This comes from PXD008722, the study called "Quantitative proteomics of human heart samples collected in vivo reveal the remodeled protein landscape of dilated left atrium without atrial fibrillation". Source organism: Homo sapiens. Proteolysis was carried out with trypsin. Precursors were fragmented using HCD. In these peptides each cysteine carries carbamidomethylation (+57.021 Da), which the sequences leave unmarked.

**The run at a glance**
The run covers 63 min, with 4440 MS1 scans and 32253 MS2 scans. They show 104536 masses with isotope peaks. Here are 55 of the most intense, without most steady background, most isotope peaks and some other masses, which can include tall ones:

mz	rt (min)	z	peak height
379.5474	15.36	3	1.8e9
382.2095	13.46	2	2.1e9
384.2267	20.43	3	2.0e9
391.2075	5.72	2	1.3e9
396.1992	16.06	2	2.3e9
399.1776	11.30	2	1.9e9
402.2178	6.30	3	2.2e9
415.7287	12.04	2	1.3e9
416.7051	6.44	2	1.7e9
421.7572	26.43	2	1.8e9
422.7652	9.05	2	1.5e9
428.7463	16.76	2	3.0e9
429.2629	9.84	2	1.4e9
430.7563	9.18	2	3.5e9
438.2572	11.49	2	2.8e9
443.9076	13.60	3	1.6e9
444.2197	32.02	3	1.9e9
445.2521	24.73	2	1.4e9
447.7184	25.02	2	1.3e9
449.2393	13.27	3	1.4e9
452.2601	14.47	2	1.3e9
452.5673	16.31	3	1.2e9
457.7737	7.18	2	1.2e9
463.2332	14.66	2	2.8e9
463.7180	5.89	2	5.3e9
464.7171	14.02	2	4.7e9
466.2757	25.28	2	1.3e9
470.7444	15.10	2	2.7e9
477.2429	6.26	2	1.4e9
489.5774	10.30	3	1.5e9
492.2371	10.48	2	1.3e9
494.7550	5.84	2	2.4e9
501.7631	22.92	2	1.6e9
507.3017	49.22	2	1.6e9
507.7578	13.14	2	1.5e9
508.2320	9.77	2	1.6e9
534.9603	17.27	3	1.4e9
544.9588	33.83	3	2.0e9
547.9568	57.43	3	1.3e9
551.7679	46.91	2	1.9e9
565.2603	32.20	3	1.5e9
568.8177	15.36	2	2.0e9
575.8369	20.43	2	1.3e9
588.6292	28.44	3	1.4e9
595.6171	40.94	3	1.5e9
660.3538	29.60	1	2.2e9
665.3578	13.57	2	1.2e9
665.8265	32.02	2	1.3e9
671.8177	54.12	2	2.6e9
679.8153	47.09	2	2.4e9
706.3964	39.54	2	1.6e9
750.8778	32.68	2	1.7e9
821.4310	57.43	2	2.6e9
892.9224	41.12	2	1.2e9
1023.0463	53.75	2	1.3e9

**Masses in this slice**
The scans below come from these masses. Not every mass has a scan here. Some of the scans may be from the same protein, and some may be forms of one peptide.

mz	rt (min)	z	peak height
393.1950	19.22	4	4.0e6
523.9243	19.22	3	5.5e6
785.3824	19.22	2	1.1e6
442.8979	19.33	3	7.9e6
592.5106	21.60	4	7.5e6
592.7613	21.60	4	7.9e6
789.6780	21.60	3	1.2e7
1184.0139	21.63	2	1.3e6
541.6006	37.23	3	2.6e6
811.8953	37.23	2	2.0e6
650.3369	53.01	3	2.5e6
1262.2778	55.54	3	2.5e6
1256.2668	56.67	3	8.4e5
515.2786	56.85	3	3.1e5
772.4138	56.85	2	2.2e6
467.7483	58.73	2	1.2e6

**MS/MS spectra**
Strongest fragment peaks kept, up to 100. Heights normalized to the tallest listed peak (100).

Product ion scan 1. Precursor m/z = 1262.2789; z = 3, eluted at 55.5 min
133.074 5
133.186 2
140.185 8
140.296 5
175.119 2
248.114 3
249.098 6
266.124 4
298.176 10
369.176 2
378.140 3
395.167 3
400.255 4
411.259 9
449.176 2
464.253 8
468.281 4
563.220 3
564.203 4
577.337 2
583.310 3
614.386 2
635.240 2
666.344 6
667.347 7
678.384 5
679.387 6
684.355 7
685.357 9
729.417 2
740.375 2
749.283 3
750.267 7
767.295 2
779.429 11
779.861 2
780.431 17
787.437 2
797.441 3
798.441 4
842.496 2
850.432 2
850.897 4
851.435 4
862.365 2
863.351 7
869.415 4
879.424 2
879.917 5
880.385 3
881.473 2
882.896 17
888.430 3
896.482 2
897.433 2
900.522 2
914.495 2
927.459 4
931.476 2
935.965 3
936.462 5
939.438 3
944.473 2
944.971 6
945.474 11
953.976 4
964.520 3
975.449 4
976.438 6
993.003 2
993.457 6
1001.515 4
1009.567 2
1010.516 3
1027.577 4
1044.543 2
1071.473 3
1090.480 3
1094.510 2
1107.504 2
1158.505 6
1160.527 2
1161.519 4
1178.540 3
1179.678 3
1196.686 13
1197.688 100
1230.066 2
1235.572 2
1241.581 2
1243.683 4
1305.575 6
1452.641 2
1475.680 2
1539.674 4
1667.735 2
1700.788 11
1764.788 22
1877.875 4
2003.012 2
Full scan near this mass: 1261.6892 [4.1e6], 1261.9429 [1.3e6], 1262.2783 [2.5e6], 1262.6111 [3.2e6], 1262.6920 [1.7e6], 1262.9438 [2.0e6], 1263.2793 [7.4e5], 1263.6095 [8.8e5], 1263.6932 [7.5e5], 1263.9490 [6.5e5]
Sequence: QHEADADLINAGKETVTILPGASFFSSDESFAM(ox)IR at M+1 (prob. 99%)
Protein: Succinyl-CoA:3-ketoacid coenzyme A transferase 1, mitochondrial (OXCT1, P55809)
Marked peaks:
- 175.119: y1
- 740.375: y6
- 869.415: y7
- 1071.473: y9
- 1158.505: y10
- 1305.575: y11
- 1452.641: y12
- 1539.674: y13
- 1667.735: y15
- 1764.788: y16
- 882.896: y16^2+
- 1877.875: y17
- 939.438: y17^2+
- 266.124: b2
- 395.167: b3
- 767.295: b7
- 880.385: b8
- 993.457: b9
- 1107.504: b10
- 1178.540: b11
- 1235.572: b12
- 897.433: b17^2+
- 953.976: b18^2+
- 1010.516: b19^2+
- 1094.510: y10-CH4SO
- 1241.581: y11-CH4SO
- 1700.788: y16-CH4SO
- 850.897: y16-CH4SO^2+
- 248.114: b2-H2O
- 249.098: b2-NH3
- 378.140: b3-NH3
- 449.176: b4-NH3
- 563.220: b5-H2O
- 564.203: b5-NH3
- 635.240: b6-NH3
- 749.283: b7-H2O
- 750.267: b7-NH3
- 862.365: b8-H2O
- 863.351: b8-NH3
- 975.449: b9-H2O
- 976.438: b9-NH3
- 1090.480: b10-NH3
- 1160.527: b11-H2O
- 1161.519: b11-NH3
- 1475.680: b14-NH3
- 888.430: b17-H2O^2+
- 944.971: b18-H2O^2+
- 2003.012: b19-NH3
- 1001.515: b19-H2O^2+
- 945.474: b18-H2O^2+ isotope

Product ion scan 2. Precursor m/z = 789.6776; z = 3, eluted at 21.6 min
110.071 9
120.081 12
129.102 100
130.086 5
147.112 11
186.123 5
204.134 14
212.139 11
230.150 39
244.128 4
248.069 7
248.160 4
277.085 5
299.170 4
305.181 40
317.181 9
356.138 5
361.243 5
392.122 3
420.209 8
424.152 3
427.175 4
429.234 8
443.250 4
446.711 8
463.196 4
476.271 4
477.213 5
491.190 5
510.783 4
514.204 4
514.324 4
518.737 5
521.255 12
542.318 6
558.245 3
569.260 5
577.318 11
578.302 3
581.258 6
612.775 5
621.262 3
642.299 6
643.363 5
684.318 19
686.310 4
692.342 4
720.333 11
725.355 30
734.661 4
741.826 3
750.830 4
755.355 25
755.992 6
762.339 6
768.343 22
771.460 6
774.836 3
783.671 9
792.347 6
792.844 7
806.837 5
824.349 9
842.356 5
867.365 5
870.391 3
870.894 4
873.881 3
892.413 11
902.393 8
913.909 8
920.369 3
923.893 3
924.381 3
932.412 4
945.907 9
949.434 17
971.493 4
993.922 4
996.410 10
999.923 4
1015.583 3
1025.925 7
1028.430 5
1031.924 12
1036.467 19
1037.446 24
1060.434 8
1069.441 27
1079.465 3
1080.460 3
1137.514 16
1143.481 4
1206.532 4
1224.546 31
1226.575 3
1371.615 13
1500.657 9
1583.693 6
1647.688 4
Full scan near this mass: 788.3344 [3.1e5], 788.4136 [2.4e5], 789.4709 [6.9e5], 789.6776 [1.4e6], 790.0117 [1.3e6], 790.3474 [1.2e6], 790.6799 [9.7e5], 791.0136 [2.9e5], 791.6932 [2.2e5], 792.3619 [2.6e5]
Sequence: TKSCSGVM(ox)EFSTSGHAYTDTGK (prob. 99%)
Protein: a variant or close relative of Non-selective voltage-gated ion channel VDAC3 (VDAC3, Q9Y277)
Marked peaks:
- 147.112: y1
- 204.134: y2
- 305.181: y3
- 420.209: y4
- 521.255: y5
- 684.318: y6
- 755.355: y7
- 892.413: y8
- 446.711: y8^2+
- 949.434: y9
- 1036.467: y10
- 518.737: y10^2+
- 1137.514: y11
- 569.260: y11^2+
- 1224.546: y12
- 612.775: y12^2+
- 1371.615: y13
- 686.310: y13^2+
- 1500.657: y14
- 750.830: y14^2+
- 1647.688: y15
- 824.349: y15^2+
- 873.881: y16^2+
- 902.393: y17^2+
- 945.907: y18^2+
- 1025.925: y19^2+
- 1069.441: y20^2+
- 755.992: y21^3+
- 230.150: b2
- 317.181: b3
- 477.213: b4
- 621.262: b6
- 720.333: b7
- 867.365: b8
- 996.410: b9
- 1143.481: b10
- 806.837: b15^2+
- 842.356: b16^2+
- 923.893: b17^2+
- 1031.924: b19^2+
- 129.102: y1-H2O
- 130.086: y1-NH3
- 186.123: y2-H2O
- 932.412: y9-NH3
- 1206.532: y12-H2O
- 741.826: y14-H2O^2+
- 1583.693: y15-CH4SO
- 792.347: y15-CH4SO^2+
- 870.391: y17-CH4SO^2+
- 913.909: y18-CH4SO^2+
- 993.922: y19-CH4SO^2+
- 1037.446: y20-CH4SO^2+
- 1060.434: y20-H2O^2+
- 212.139: b2-H2O
- 299.170: b3-H2O
- 692.342: a7
- 768.343: precursor-CH4SO^3+
- 783.671: precursor-H2O^3+
- 244.128: int. SGV
- 248.069: int. SC
- 277.085: int. M(ox)E
- 392.122: int. SCSG
- 424.152: int. M(ox)EF
- 463.196: int. KSCS
- 110.071: imm. H
- 120.081: imm. F
- 792.844: y15-CH4SO^2+ isotope
- 870.894: y17-CH4SO^2+ isotope

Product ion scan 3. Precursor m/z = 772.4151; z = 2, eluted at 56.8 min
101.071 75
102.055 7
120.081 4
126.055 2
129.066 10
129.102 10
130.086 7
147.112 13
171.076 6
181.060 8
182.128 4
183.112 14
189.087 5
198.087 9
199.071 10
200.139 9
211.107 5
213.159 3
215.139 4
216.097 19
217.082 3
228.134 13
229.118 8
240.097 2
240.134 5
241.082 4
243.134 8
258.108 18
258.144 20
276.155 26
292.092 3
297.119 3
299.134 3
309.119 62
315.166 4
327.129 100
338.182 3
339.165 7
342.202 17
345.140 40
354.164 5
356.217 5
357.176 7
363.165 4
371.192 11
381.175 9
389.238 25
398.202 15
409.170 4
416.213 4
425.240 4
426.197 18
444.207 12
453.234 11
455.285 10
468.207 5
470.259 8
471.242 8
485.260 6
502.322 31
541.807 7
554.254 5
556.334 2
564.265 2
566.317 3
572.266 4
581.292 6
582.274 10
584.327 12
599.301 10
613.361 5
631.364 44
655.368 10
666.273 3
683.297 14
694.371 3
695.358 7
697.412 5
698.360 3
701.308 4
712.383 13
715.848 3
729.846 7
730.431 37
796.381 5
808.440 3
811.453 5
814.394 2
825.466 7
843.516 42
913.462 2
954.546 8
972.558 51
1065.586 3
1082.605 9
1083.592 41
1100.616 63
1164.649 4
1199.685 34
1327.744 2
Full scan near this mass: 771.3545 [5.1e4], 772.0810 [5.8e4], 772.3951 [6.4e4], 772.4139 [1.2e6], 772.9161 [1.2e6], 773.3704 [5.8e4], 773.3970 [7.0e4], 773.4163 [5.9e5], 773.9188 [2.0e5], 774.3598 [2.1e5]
Sequence: ESQVQELVELIEK (prob. 99%)
Protein: GTPase IMAP family member 7 (GIMAP7, Q8NHV1)
Marked peaks:
- 147.112: y1
- 276.155: y2
- 389.238: y3
- 502.322: y4
- 631.364: y5
- 730.431: y6
- 843.516: y7
- 972.558: y8
- 1100.616: y9
- 1199.685: y10
- 1327.744: y11
- 217.082: b2
- 345.140: b3
- 444.207: b4
- 572.266: b5
- 701.308: b6
- 814.394: b7
- 913.462: b8
- 129.102: y1-H2O
- 130.086: y1-NH3
- 258.144: y2-H2O
- 954.546: y8-H2O
- 1082.605: y9-H2O
- 1083.592: y9-NH3
- 541.807: y9-H2O^2+
- 655.368: y11-H2O^2+
- 199.071: b2-H2O
- 327.129: b3-H2O
- 426.197: b4-H2O
- 554.254: b5-H2O
- 683.297: b6-H2O
- 796.381: b7-H2O
- 102.055: a1
- 189.087: a2
- 416.213: a4
- 198.087: int. SQ-H2O
- 200.139: int. QV-CO
- 211.107: int. VE-H2O
- 213.159: int. LV
- 215.139: int. EL-CO
- 216.097: int. SQ
- 228.134: int. QV
- 229.118: int. VE
- 240.097: int. QE-H2O
- 243.134: int. EL
- 258.108: int. QE
- 315.166: int. SQV
- 339.165: int. VQE-H2O
- 342.202: int. ELV
- 356.217: int. ELI
- 357.176: int. VQE
- 371.192: int. QEL
- 455.285: int. LVEL
- 470.259: int. VQEL
- 471.242: int. ELVE
- 485.260: int. ELIE
- 101.071: imm. Q

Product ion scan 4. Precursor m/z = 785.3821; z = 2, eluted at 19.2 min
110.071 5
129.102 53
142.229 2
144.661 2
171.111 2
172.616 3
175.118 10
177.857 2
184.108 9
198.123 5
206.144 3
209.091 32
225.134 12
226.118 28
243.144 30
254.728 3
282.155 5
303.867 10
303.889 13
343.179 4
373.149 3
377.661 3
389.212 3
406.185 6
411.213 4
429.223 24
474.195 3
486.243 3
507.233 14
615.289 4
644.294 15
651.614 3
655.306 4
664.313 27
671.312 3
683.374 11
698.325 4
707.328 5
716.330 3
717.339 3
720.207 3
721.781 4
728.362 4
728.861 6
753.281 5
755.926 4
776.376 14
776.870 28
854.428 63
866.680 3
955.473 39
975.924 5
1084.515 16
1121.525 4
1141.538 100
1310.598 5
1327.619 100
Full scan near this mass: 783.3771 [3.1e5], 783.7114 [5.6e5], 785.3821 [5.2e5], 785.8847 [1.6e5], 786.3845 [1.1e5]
Sequence: NKWGETPLHTACR (prob. 99%)
Protein: Rabankyrin-5 (ANKFY1, Q9P2R3)
Marked peaks:
- 175.118: y1
- 406.185: y3
- 507.233: y4
- 644.294: y5
- 854.428: y7
- 955.473: y8
- 1084.515: y9
- 1141.538: y10
- 1327.619: y11
- 664.313: y11^2+
- 728.362: y12^2+
- 243.144: b2
- 429.223: b3
- 486.243: b4
- 615.289: b5
- 716.330: b6
- 698.325: b12^2+
- 1310.598: y11-NH3
- 655.306: y11-H2O^2+
- 225.134: b2-H2O
- 226.118: b2-NH3
- 411.213: b3-H2O
- 776.376: precursor-H2O^2+
- 776.870: precursor-NH3^2+
- 373.149: int. WGE
- 474.195: int. WGET
- 110.071: imm. H
- 728.861: y12^2+ isotope

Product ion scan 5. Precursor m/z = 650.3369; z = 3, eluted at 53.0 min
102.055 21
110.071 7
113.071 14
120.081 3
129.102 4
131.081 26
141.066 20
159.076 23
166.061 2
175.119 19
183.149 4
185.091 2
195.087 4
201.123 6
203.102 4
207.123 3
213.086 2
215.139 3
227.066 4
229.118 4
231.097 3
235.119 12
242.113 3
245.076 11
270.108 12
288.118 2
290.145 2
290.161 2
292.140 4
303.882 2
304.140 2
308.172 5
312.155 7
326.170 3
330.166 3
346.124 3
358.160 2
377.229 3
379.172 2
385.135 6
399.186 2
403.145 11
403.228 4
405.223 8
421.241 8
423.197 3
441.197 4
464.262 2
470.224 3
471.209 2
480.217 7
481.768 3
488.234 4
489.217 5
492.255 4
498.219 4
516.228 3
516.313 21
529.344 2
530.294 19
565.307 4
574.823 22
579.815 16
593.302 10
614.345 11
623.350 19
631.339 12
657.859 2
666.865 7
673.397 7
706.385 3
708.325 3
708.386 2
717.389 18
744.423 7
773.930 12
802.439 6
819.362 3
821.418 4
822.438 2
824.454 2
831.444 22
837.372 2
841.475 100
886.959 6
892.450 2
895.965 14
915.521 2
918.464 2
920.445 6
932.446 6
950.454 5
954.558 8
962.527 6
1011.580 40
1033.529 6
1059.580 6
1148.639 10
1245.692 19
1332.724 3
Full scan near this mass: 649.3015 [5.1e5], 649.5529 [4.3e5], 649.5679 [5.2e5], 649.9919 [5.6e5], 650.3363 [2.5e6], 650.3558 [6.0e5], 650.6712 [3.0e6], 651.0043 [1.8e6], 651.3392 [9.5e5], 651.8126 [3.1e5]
Sequence: GTEDITSPHGIPLDLLDR (prob. 99%)
Protein: RuvB-like 1 (RUVBL1, Q9Y265)
Marked peaks:
- 175.119: y1
- 290.145: y2
- 403.228: y3
- 516.313: y4
- 631.339: y5
- 744.423: y6
- 841.475: y7
- 421.241: y7^2+
- 954.558: y8
- 1011.580: y9
- 1148.639: y10
- 574.823: y10^2+
- 1245.692: y11
- 623.350: y11^2+
- 1332.724: y12
- 666.865: y12^2+
- 717.389: y13^2+
- 773.930: y14^2+
- 831.444: y15^2+
- 895.965: y16^2+
- 159.076: b2
- 288.118: b3
- 403.145: b4
- 516.228: b5
- 498.219: b10^2+
- 824.454: y7-NH3
- 614.345: y11-H2O^2+
- 657.859: y12-H2O^2+
- 708.386: y13-H2O^2+
- 822.438: y15-H2O^2+
- 886.959: y16-H2O^2+
- 141.066: b2-H2O
- 270.108: b3-H2O
- 385.135: b4-H2O
- 489.217: b10-H2O^2+
- 821.418: b16-H2O^2+
- 131.081: a2
- 488.234: a5
- 185.091: int. SP
- 195.087: int. HG
- 201.123: int. DI-CO
- 203.102: int. TE-CO
- 207.123: int. PH-CO
- 213.086: int. TE-H2O
- 215.139: int. IT
- 227.066: int. ED-H2O
- 229.118: int. DI
- 231.097: int. TE
- 235.119: int. PH
- 245.076: int. ED
- 292.140: int. PHG
- 308.172: int. HGI
- 312.155: int. DIT-H2O
- 326.170: int. PLD
- 330.166: int. DIT
- 346.124: int. TED
- 358.160: int. EDI
- 379.172: int. SPHG
- 405.223: int. PHGI
- 423.197: int. TSPH
- 102.055: imm. E
- 110.071: imm. H

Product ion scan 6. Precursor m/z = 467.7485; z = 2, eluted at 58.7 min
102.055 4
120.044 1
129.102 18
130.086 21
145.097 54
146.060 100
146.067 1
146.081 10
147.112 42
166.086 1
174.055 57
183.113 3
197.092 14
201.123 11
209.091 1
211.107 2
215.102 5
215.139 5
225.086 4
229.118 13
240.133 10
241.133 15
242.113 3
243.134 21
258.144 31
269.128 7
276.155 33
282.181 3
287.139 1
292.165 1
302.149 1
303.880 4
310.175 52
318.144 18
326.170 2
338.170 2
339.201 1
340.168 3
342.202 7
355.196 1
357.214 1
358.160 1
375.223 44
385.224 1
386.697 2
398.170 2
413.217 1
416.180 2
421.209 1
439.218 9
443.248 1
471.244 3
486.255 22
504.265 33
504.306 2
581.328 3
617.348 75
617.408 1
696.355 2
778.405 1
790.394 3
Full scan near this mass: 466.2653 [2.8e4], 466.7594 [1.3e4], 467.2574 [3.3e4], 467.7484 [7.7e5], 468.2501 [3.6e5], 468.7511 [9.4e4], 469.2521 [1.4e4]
Sequence: (ac)-M(ox)KIEEVK (prob. 55%) / (ac)-M(ox)KIEVEK (prob. 30%) / M(ox)K(ac)IEEVK (prob. 5%)
Protein: RuvB-like 1 (RUVBL1, Q9Y265), if the peptide is right
Marked peaks for the first candidate:
- 147.112: y1
- 375.223: y3
- 504.265: y4
- 617.348: y5
- 318.144: b2
- 129.102: y1-H2O
- 130.086: y1-NH3
- 357.214: y3-H2O
- 486.255: y4-H2O
- 413.217: b3-H2O
- 358.160: int. EEV
- 471.244: int. IEEV
- 102.055: imm. E

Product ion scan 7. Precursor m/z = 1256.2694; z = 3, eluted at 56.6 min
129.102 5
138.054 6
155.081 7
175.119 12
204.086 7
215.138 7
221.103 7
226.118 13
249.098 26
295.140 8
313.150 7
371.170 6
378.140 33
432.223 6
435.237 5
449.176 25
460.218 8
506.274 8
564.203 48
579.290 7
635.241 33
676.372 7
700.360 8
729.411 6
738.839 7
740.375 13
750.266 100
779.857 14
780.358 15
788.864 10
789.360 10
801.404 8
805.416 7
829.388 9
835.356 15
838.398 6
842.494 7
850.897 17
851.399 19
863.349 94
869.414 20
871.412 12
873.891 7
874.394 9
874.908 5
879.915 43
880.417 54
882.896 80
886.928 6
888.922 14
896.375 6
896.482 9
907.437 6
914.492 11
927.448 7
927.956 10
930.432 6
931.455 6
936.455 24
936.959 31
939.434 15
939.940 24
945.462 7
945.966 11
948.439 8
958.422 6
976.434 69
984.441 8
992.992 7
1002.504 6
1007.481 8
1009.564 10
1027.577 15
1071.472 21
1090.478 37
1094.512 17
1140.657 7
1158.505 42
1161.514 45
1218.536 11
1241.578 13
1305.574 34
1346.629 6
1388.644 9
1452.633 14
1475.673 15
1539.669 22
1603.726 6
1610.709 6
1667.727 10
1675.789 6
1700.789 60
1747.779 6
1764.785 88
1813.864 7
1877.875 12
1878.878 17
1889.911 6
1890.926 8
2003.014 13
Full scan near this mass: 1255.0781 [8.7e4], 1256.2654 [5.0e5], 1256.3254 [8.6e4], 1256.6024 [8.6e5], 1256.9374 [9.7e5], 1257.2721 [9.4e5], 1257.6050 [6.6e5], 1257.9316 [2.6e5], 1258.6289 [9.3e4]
Sequence: (pyro)-QHEADADLINAGKETVTILPGASFFSSDESFAM(ox)IR (prob. 99%)
Protein: Succinyl-CoA:3-ketoacid coenzyme A transferase 1, mitochondrial (OXCT1, P55809)
Marked peaks:
- 175.119: y1
- 435.237: y3
- 506.274: y4
- 740.375: y6
- 869.414: y7
- 984.441: y8
- 1071.472: y9
- 1158.505: y10
- 1305.574: y11
- 1452.633: y12
- 1539.669: y13
- 1610.709: y14
- 1667.727: y15
- 1764.785: y16
- 882.896: y16^2+
- 1877.875: y17
- 939.434: y17^2+
- 249.098: b2
- 378.140: b3
- 449.176: b4
- 564.203: b5
- 635.241: b6
- 750.266: b7
- 863.349: b8
- 976.434: b9
- 1090.478: b10
- 1161.514: b11
- 1218.536: b12
- 1346.629: b13
- 1475.673: b14
- 788.864: b15^2+
- 1675.789: b16
- 838.398: b16^2+
- 888.922: b17^2+
- 1889.911: b18
- 945.462: b18^2+
- 2003.014: b19
- 676.372: y6-CH4SO
- 805.416: y7-CH4SO
- 851.399: y7-H2O
- 1007.481: y9-CH4SO
- 1094.512: y10-CH4SO
- 1241.578: y11-CH4SO
- 1388.644: y12-CH4SO
- 1603.726: y15-CH4SO
- 1700.789: y16-CH4SO
- 850.897: y16-CH4SO^2+
- 873.891: y16-H2O^2+
- 1813.864: y17-CH4SO
- 907.437: y17-CH4SO^2+
- 930.432: y17-H2O^2+
- 958.422: b9-H2O
- 779.857: b15-H2O^2+
- 829.388: b16-H2O^2+
- 879.915: b17-H2O^2+
- 936.455: b18-H2O^2+
- 992.992: b19-H2O^2+
- 221.103: a2
- 835.356: a8
- 948.439: a9
- 155.081: int. PG
- 215.138: int. TI
- 226.118: int. PGA
- 313.150: int. PGAS
- 460.218: int. PGASF
- 780.358: b15-H2O^2+ isotope
- 789.360: b15^2+ isotope
- 874.394: y16-H2O^2+ isotope
- 880.417: b17-H2O^2+ isotope
- 936.959: b18-H2O^2+ isotope
- 939.940: y17^2+ isotope
- 945.966: b18^2+ isotope
- 1878.878: y17 isotope
- 1890.926: b18 isotope

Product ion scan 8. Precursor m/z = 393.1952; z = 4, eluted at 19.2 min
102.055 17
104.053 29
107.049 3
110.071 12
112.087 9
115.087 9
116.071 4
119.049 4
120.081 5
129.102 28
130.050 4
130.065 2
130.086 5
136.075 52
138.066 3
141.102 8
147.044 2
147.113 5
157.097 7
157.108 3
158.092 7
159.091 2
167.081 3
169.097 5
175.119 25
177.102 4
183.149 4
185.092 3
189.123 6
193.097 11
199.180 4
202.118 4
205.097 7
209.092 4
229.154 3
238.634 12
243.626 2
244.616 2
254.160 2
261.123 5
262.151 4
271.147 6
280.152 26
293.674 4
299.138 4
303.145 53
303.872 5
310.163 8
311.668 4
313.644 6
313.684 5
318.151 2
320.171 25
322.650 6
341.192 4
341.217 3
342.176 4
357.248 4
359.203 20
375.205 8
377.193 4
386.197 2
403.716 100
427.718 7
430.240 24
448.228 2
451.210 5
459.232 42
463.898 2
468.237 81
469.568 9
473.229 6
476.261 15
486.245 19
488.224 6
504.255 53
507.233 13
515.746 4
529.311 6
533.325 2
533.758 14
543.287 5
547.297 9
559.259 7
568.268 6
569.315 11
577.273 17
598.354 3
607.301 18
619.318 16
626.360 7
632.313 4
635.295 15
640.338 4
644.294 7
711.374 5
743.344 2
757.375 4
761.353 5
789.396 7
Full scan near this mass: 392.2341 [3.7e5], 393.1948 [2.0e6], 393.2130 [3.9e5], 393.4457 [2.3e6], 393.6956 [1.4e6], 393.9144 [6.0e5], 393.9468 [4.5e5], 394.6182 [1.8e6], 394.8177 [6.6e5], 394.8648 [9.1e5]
Sequence: YRPSMEGYRAPSR (prob. 99%)
Protein: Catenin delta-1 (CTNND1, O60716)
Marked peaks:
- 175.119: y1
- 262.151: y2
- 359.203: y3
- 430.240: y4
- 293.674: y5^2+
- 375.205: y6^2+
- 403.716: y7^2+
- 468.237: y8^2+
- 533.758: y9^2+
- 577.273: y10^2+
- 469.568: y12^3+
- 320.171: b2
- 504.255: b4
- 635.295: b5
- 318.151: b5^2+
- 157.108: y1-H2O
- 158.092: y1-NH3
- 341.192: y3-H2O
- 342.176: y3-NH3
- 569.315: y5-NH3
- 789.396: y7-NH3
- 459.232: y8-H2O^2+
- 568.268: y10-H2O^2+
- 303.145: b2-NH3
- 486.245: b4-H2O
- 243.626: b4-H2O^2+
- 476.261: a4
- 607.301: a5
- 141.102: int. AP-CO
- 157.097: int. PS-CO
- 167.081: int. PS-H2O
- 169.097: int. AP
- 185.092: int. PS
- 254.160: int. RP
- 377.193: int. GYR
- 448.228: int. GYRA
- 102.055: imm. E
- 104.053: imm. M
- 112.087: imm. R-NH3
- 136.075: imm. Y

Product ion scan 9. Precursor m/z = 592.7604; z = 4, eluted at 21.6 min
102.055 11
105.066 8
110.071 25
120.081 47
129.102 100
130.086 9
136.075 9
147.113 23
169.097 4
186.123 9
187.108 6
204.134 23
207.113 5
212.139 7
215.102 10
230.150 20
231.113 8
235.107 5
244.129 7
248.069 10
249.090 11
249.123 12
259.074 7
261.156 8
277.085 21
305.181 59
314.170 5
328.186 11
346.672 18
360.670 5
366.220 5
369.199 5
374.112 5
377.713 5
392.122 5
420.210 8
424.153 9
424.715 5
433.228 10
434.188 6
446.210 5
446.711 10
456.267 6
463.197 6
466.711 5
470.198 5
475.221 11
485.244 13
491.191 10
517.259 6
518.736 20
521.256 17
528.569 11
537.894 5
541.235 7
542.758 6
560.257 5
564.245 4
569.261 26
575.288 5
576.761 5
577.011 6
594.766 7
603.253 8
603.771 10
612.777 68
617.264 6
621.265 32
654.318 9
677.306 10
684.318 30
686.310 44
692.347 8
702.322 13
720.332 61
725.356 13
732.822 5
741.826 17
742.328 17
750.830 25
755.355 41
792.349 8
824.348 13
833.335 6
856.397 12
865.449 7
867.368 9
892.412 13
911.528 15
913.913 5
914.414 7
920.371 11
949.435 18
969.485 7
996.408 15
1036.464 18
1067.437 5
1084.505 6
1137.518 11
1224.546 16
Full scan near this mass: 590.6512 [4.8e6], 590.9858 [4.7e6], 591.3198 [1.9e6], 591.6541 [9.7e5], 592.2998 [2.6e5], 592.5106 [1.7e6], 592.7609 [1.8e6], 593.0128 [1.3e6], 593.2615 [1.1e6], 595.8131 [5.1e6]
Sequence: TKSCSGVM(ox)EFSTSGHAYTDTGK at M+1 (prob. 99%)
Protein: a variant or close relative of Non-selective voltage-gated ion channel VDAC3 (VDAC3, Q9Y277)
Marked peaks:
- 147.113: y1
- 204.134: y2
- 305.181: y3
- 420.210: y4
- 521.256: y5
- 684.318: y6
- 755.355: y7
- 892.412: y8
- 446.711: y8^2+
- 949.435: y9
- 475.221: y9^2+
- 1036.464: y10
- 518.736: y10^2+
- 1137.518: y11
- 569.261: y11^2+
- 1224.546: y12
- 612.777: y12^2+
- 686.310: y13^2+
- 750.830: y14^2+
- 824.348: y15^2+
- 230.150: b2
- 564.245: b5
- 621.265: b6
- 720.332: b7
- 360.670: b7^2+
- 867.368: b8
- 434.188: b8^2+
- 996.408: b9
- 129.102: y1-H2O
- 130.086: y1-NH3
- 186.123: y2-H2O
- 187.108: y2-NH3
- 466.711: y9-NH3^2+
- 560.257: y11-H2O^2+
- 603.771: y12-H2O^2+
- 677.306: y13-H2O^2+
- 741.826: y14-H2O^2+
- 792.349: y15-CH4SO^2+
- 212.139: b2-H2O
- 603.253: b6-H2O
- 702.322: b7-H2O
- 207.113: int. FS-CO
- 235.107: int. FS
- 244.129: int. SGV
- 248.069: int. SC
- 249.090: int. M(ox)E-CO
- 259.074: int. M(ox)E-H2O
- 277.085: int. M(ox)E
- 392.122: int. SCSG
- 424.153: int. M(ox)EF
- 463.197: int. KSCS
- 102.055: imm. E
- 110.071: imm. H
- 120.081: imm. F
- 136.075: imm. Y
- 742.328: y14-H2O^2+ isotope

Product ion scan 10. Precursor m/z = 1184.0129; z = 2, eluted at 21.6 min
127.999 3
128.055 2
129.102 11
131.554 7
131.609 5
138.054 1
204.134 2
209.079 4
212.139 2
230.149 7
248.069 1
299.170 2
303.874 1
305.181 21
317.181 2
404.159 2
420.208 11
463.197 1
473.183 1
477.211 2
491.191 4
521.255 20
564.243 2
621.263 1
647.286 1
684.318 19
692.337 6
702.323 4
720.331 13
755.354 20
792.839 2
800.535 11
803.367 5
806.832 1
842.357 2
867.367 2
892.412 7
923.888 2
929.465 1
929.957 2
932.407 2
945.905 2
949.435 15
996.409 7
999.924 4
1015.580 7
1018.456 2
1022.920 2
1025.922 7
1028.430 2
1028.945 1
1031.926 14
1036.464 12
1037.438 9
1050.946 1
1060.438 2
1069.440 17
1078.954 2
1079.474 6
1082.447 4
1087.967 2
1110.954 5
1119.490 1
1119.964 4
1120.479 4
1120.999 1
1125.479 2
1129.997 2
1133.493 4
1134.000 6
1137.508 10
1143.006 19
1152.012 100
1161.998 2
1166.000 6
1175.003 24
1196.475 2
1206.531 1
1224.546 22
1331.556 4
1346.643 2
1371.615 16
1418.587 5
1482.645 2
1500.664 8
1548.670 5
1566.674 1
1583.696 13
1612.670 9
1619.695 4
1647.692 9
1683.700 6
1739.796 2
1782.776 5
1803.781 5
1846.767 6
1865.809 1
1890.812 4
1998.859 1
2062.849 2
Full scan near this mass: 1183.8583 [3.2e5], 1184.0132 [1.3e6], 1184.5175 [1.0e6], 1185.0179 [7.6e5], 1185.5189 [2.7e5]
Same neutral mass as scan 2, at another charge and at about the same time. The peaks in common include that scan's y11, y12, y13, y14, y15, y18^2+, y19^2+ and y20^2+.
Sequence: TKSCSGVM(ox)EFSTSGHAYTDTGK (prob. 99%)
Protein: a variant or close relative of Non-selective voltage-gated ion channel VDAC3 (VDAC3, Q9Y277)
Marked peaks:
- 204.134: y2
- 305.181: y3
- 420.208: y4
- 521.255: y5
- 684.318: y6
- 755.354: y7
- 892.412: y8
- 949.435: y9
- 1036.464: y10
- 1137.508: y11
- 1224.546: y12
- 1371.615: y13
- 1500.664: y14
- 1647.692: y15
- 1803.781: y17
- 1890.812: y18
- 945.905: y18^2+
- 1025.922: y19^2+
- 1069.440: y20^2+
- 1133.493: y21^2+
- 230.149: b2
- 317.181: b3
- 477.211: b4
- 564.243: b5
- 621.263: b6
- 720.331: b7
- 867.367: b8
- 996.409: b9
- 1331.556: b12
- 1418.587: b13
- 1612.670: b15
- 806.832: b15^2+
- 1683.700: b16
- 842.357: b16^2+
- 1846.767: b17
- 923.888: b17^2+
- 2062.849: b19
- 1031.926: b19^2+
- 1082.447: b20^2+
- 1110.954: b21^2+
- 129.102: y1-H2O
- 932.407: y9-NH3
- 1018.456: y10-H2O
- 1120.479: y11-NH3
- 1206.531: y12-H2O
- 1482.645: y14-H2O
- 1583.696: y15-CH4SO
- 1037.438: y20-CH4SO^2+
- 1060.438: y20-H2O^2+
- 212.139: b2-H2O
- 299.170: b3-H2O
- 702.323: b7-H2O
- 803.367: b8-CH4SO
- 1079.474: b10-CH4SO
- 1548.670: b15-CH4SO
- 1782.776: b17-CH4SO
- 1022.920: b19-H2O^2+
- 692.337: a7
- 1152.012: precursor-CH4SO^2+
- 1175.003: precursor-H2O^2+
- 248.069: int. SC
- 404.159: int. CSGV
- 463.197: int. KSCS
- 1134.000: y21^2+ isotope

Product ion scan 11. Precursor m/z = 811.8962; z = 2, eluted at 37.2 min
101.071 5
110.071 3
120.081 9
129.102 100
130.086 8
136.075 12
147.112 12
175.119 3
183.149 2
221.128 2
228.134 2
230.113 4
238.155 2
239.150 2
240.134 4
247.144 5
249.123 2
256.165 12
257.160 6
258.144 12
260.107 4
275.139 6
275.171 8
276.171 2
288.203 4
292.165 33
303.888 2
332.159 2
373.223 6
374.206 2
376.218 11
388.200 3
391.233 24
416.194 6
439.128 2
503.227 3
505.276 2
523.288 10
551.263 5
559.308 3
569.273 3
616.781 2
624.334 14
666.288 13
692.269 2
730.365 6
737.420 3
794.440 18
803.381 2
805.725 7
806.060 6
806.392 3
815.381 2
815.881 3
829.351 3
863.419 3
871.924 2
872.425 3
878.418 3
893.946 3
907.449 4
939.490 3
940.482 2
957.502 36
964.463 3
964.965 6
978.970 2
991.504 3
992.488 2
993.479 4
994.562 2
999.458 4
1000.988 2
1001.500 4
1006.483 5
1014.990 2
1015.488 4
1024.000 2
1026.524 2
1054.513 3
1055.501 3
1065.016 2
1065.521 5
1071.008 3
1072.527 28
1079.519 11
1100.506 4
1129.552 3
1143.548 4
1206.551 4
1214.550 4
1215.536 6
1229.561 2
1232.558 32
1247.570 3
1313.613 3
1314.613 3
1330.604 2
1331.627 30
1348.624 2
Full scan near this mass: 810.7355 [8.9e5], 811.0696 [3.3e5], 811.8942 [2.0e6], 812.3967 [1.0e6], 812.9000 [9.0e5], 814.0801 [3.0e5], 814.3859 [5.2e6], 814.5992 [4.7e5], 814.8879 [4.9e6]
Sequence: YKVCN(deam)YGLTFTQK (prob. 99%)
Protein: Non-selective voltage-gated ion channel VDAC3 (VDAC3, Q9Y277)
Marked peaks:
- 147.112: y1
- 275.171: y2
- 376.218: y3
- 523.288: y4
- 624.334: y5
- 737.420: y6
- 794.440: y7
- 957.502: y8
- 1072.527: y9
- 1232.558: y10
- 616.781: y10^2+
- 1331.627: y11
- 730.365: y12^2+
- 292.165: b2
- 391.233: b3
- 551.263: b4
- 666.288: b5
- 829.351: b6
- 999.458: b8
- 1100.506: b9
- 1247.570: b10
- 1348.624: b11
- 129.102: y1-H2O
- 130.086: y1-NH3
- 257.160: y2-H2O
- 258.144: y2-NH3
- 505.276: y4-H2O
- 939.490: y8-H2O
- 940.482: y8-NH3
- 1054.513: y9-H2O
- 1055.501: y9-NH3
- 1214.550: y10-H2O
- 1215.536: y10-NH3
- 1313.613: y11-H2O
- 275.139: b2-NH3
- 373.223: b3-H2O
- 374.206: b3-NH3
- 1229.561: b10-H2O
- 1330.604: b11-H2O
- 803.381: precursor-NH3^2+
- 221.128: int. TF-CO
- 230.113: int. TQ
- 249.123: int. TF
- 260.107: int. VC
- 388.200: int. KVC
- 439.128: int. CN(deam)Y
- 503.227: int. KVCN(deam)
- 101.071: imm. Q
- 120.081: imm. F
- 136.075: imm. Y
- 1314.613: y11-H2O isotope

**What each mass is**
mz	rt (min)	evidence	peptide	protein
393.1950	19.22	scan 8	YRPSMEGYRAPSR	CTNND1
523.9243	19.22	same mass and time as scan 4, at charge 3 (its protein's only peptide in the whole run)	NKWGETPLHTACR	ANKFY1 (rests on one peptide)
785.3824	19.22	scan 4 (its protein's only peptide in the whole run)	NKWGETPLHTACR	ANKFY1 (rests on one peptide)
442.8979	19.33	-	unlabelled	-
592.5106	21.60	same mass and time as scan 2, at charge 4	TKSCSGVM(ox)EFSTSGHAYTDTGK	a variant or close relative of VDAC3
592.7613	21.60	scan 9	TKSCSGVM(ox)EFSTSGHAYTDTGK at M+1	a variant or close relative of VDAC3
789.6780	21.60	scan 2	TKSCSGVM(ox)EFSTSGHAYTDTGK	a variant or close relative of VDAC3
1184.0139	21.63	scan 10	TKSCSGVM(ox)EFSTSGHAYTDTGK	a variant or close relative of VDAC3
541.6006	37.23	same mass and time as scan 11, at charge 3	YKVCN(deam)YGLTFTQK	VDAC3
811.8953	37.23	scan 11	YKVCN(deam)YGLTFTQK	VDAC3
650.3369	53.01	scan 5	GTEDITSPHGIPLDLLDR	RUVBL1
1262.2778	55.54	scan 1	QHEADADLINAGKETVTILPGASFFSSDESFAM(ox)IR at M+1	OXCT1
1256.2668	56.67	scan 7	(pyro)-QHEADADLINAGKETVTILPGASFFSSDESFAM(ox)IR	OXCT1
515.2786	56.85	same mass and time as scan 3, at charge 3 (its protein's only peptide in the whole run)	ESQVQELVELIEK	GIMAP7 (rests on one peptide)
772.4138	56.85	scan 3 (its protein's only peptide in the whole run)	ESQVQELVELIEK	GIMAP7 (rests on one peptide)
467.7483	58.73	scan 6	(ac)-M(ox)KIEEVK (uncertain)	RUVBL1, if the peptide is right

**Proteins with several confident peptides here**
- Scans 2, 9, 10 and 11: 2 peptides of Non-selective voltage-gated ion channel VDAC3 (VDAC3, Q9Y277) or of its close relatives.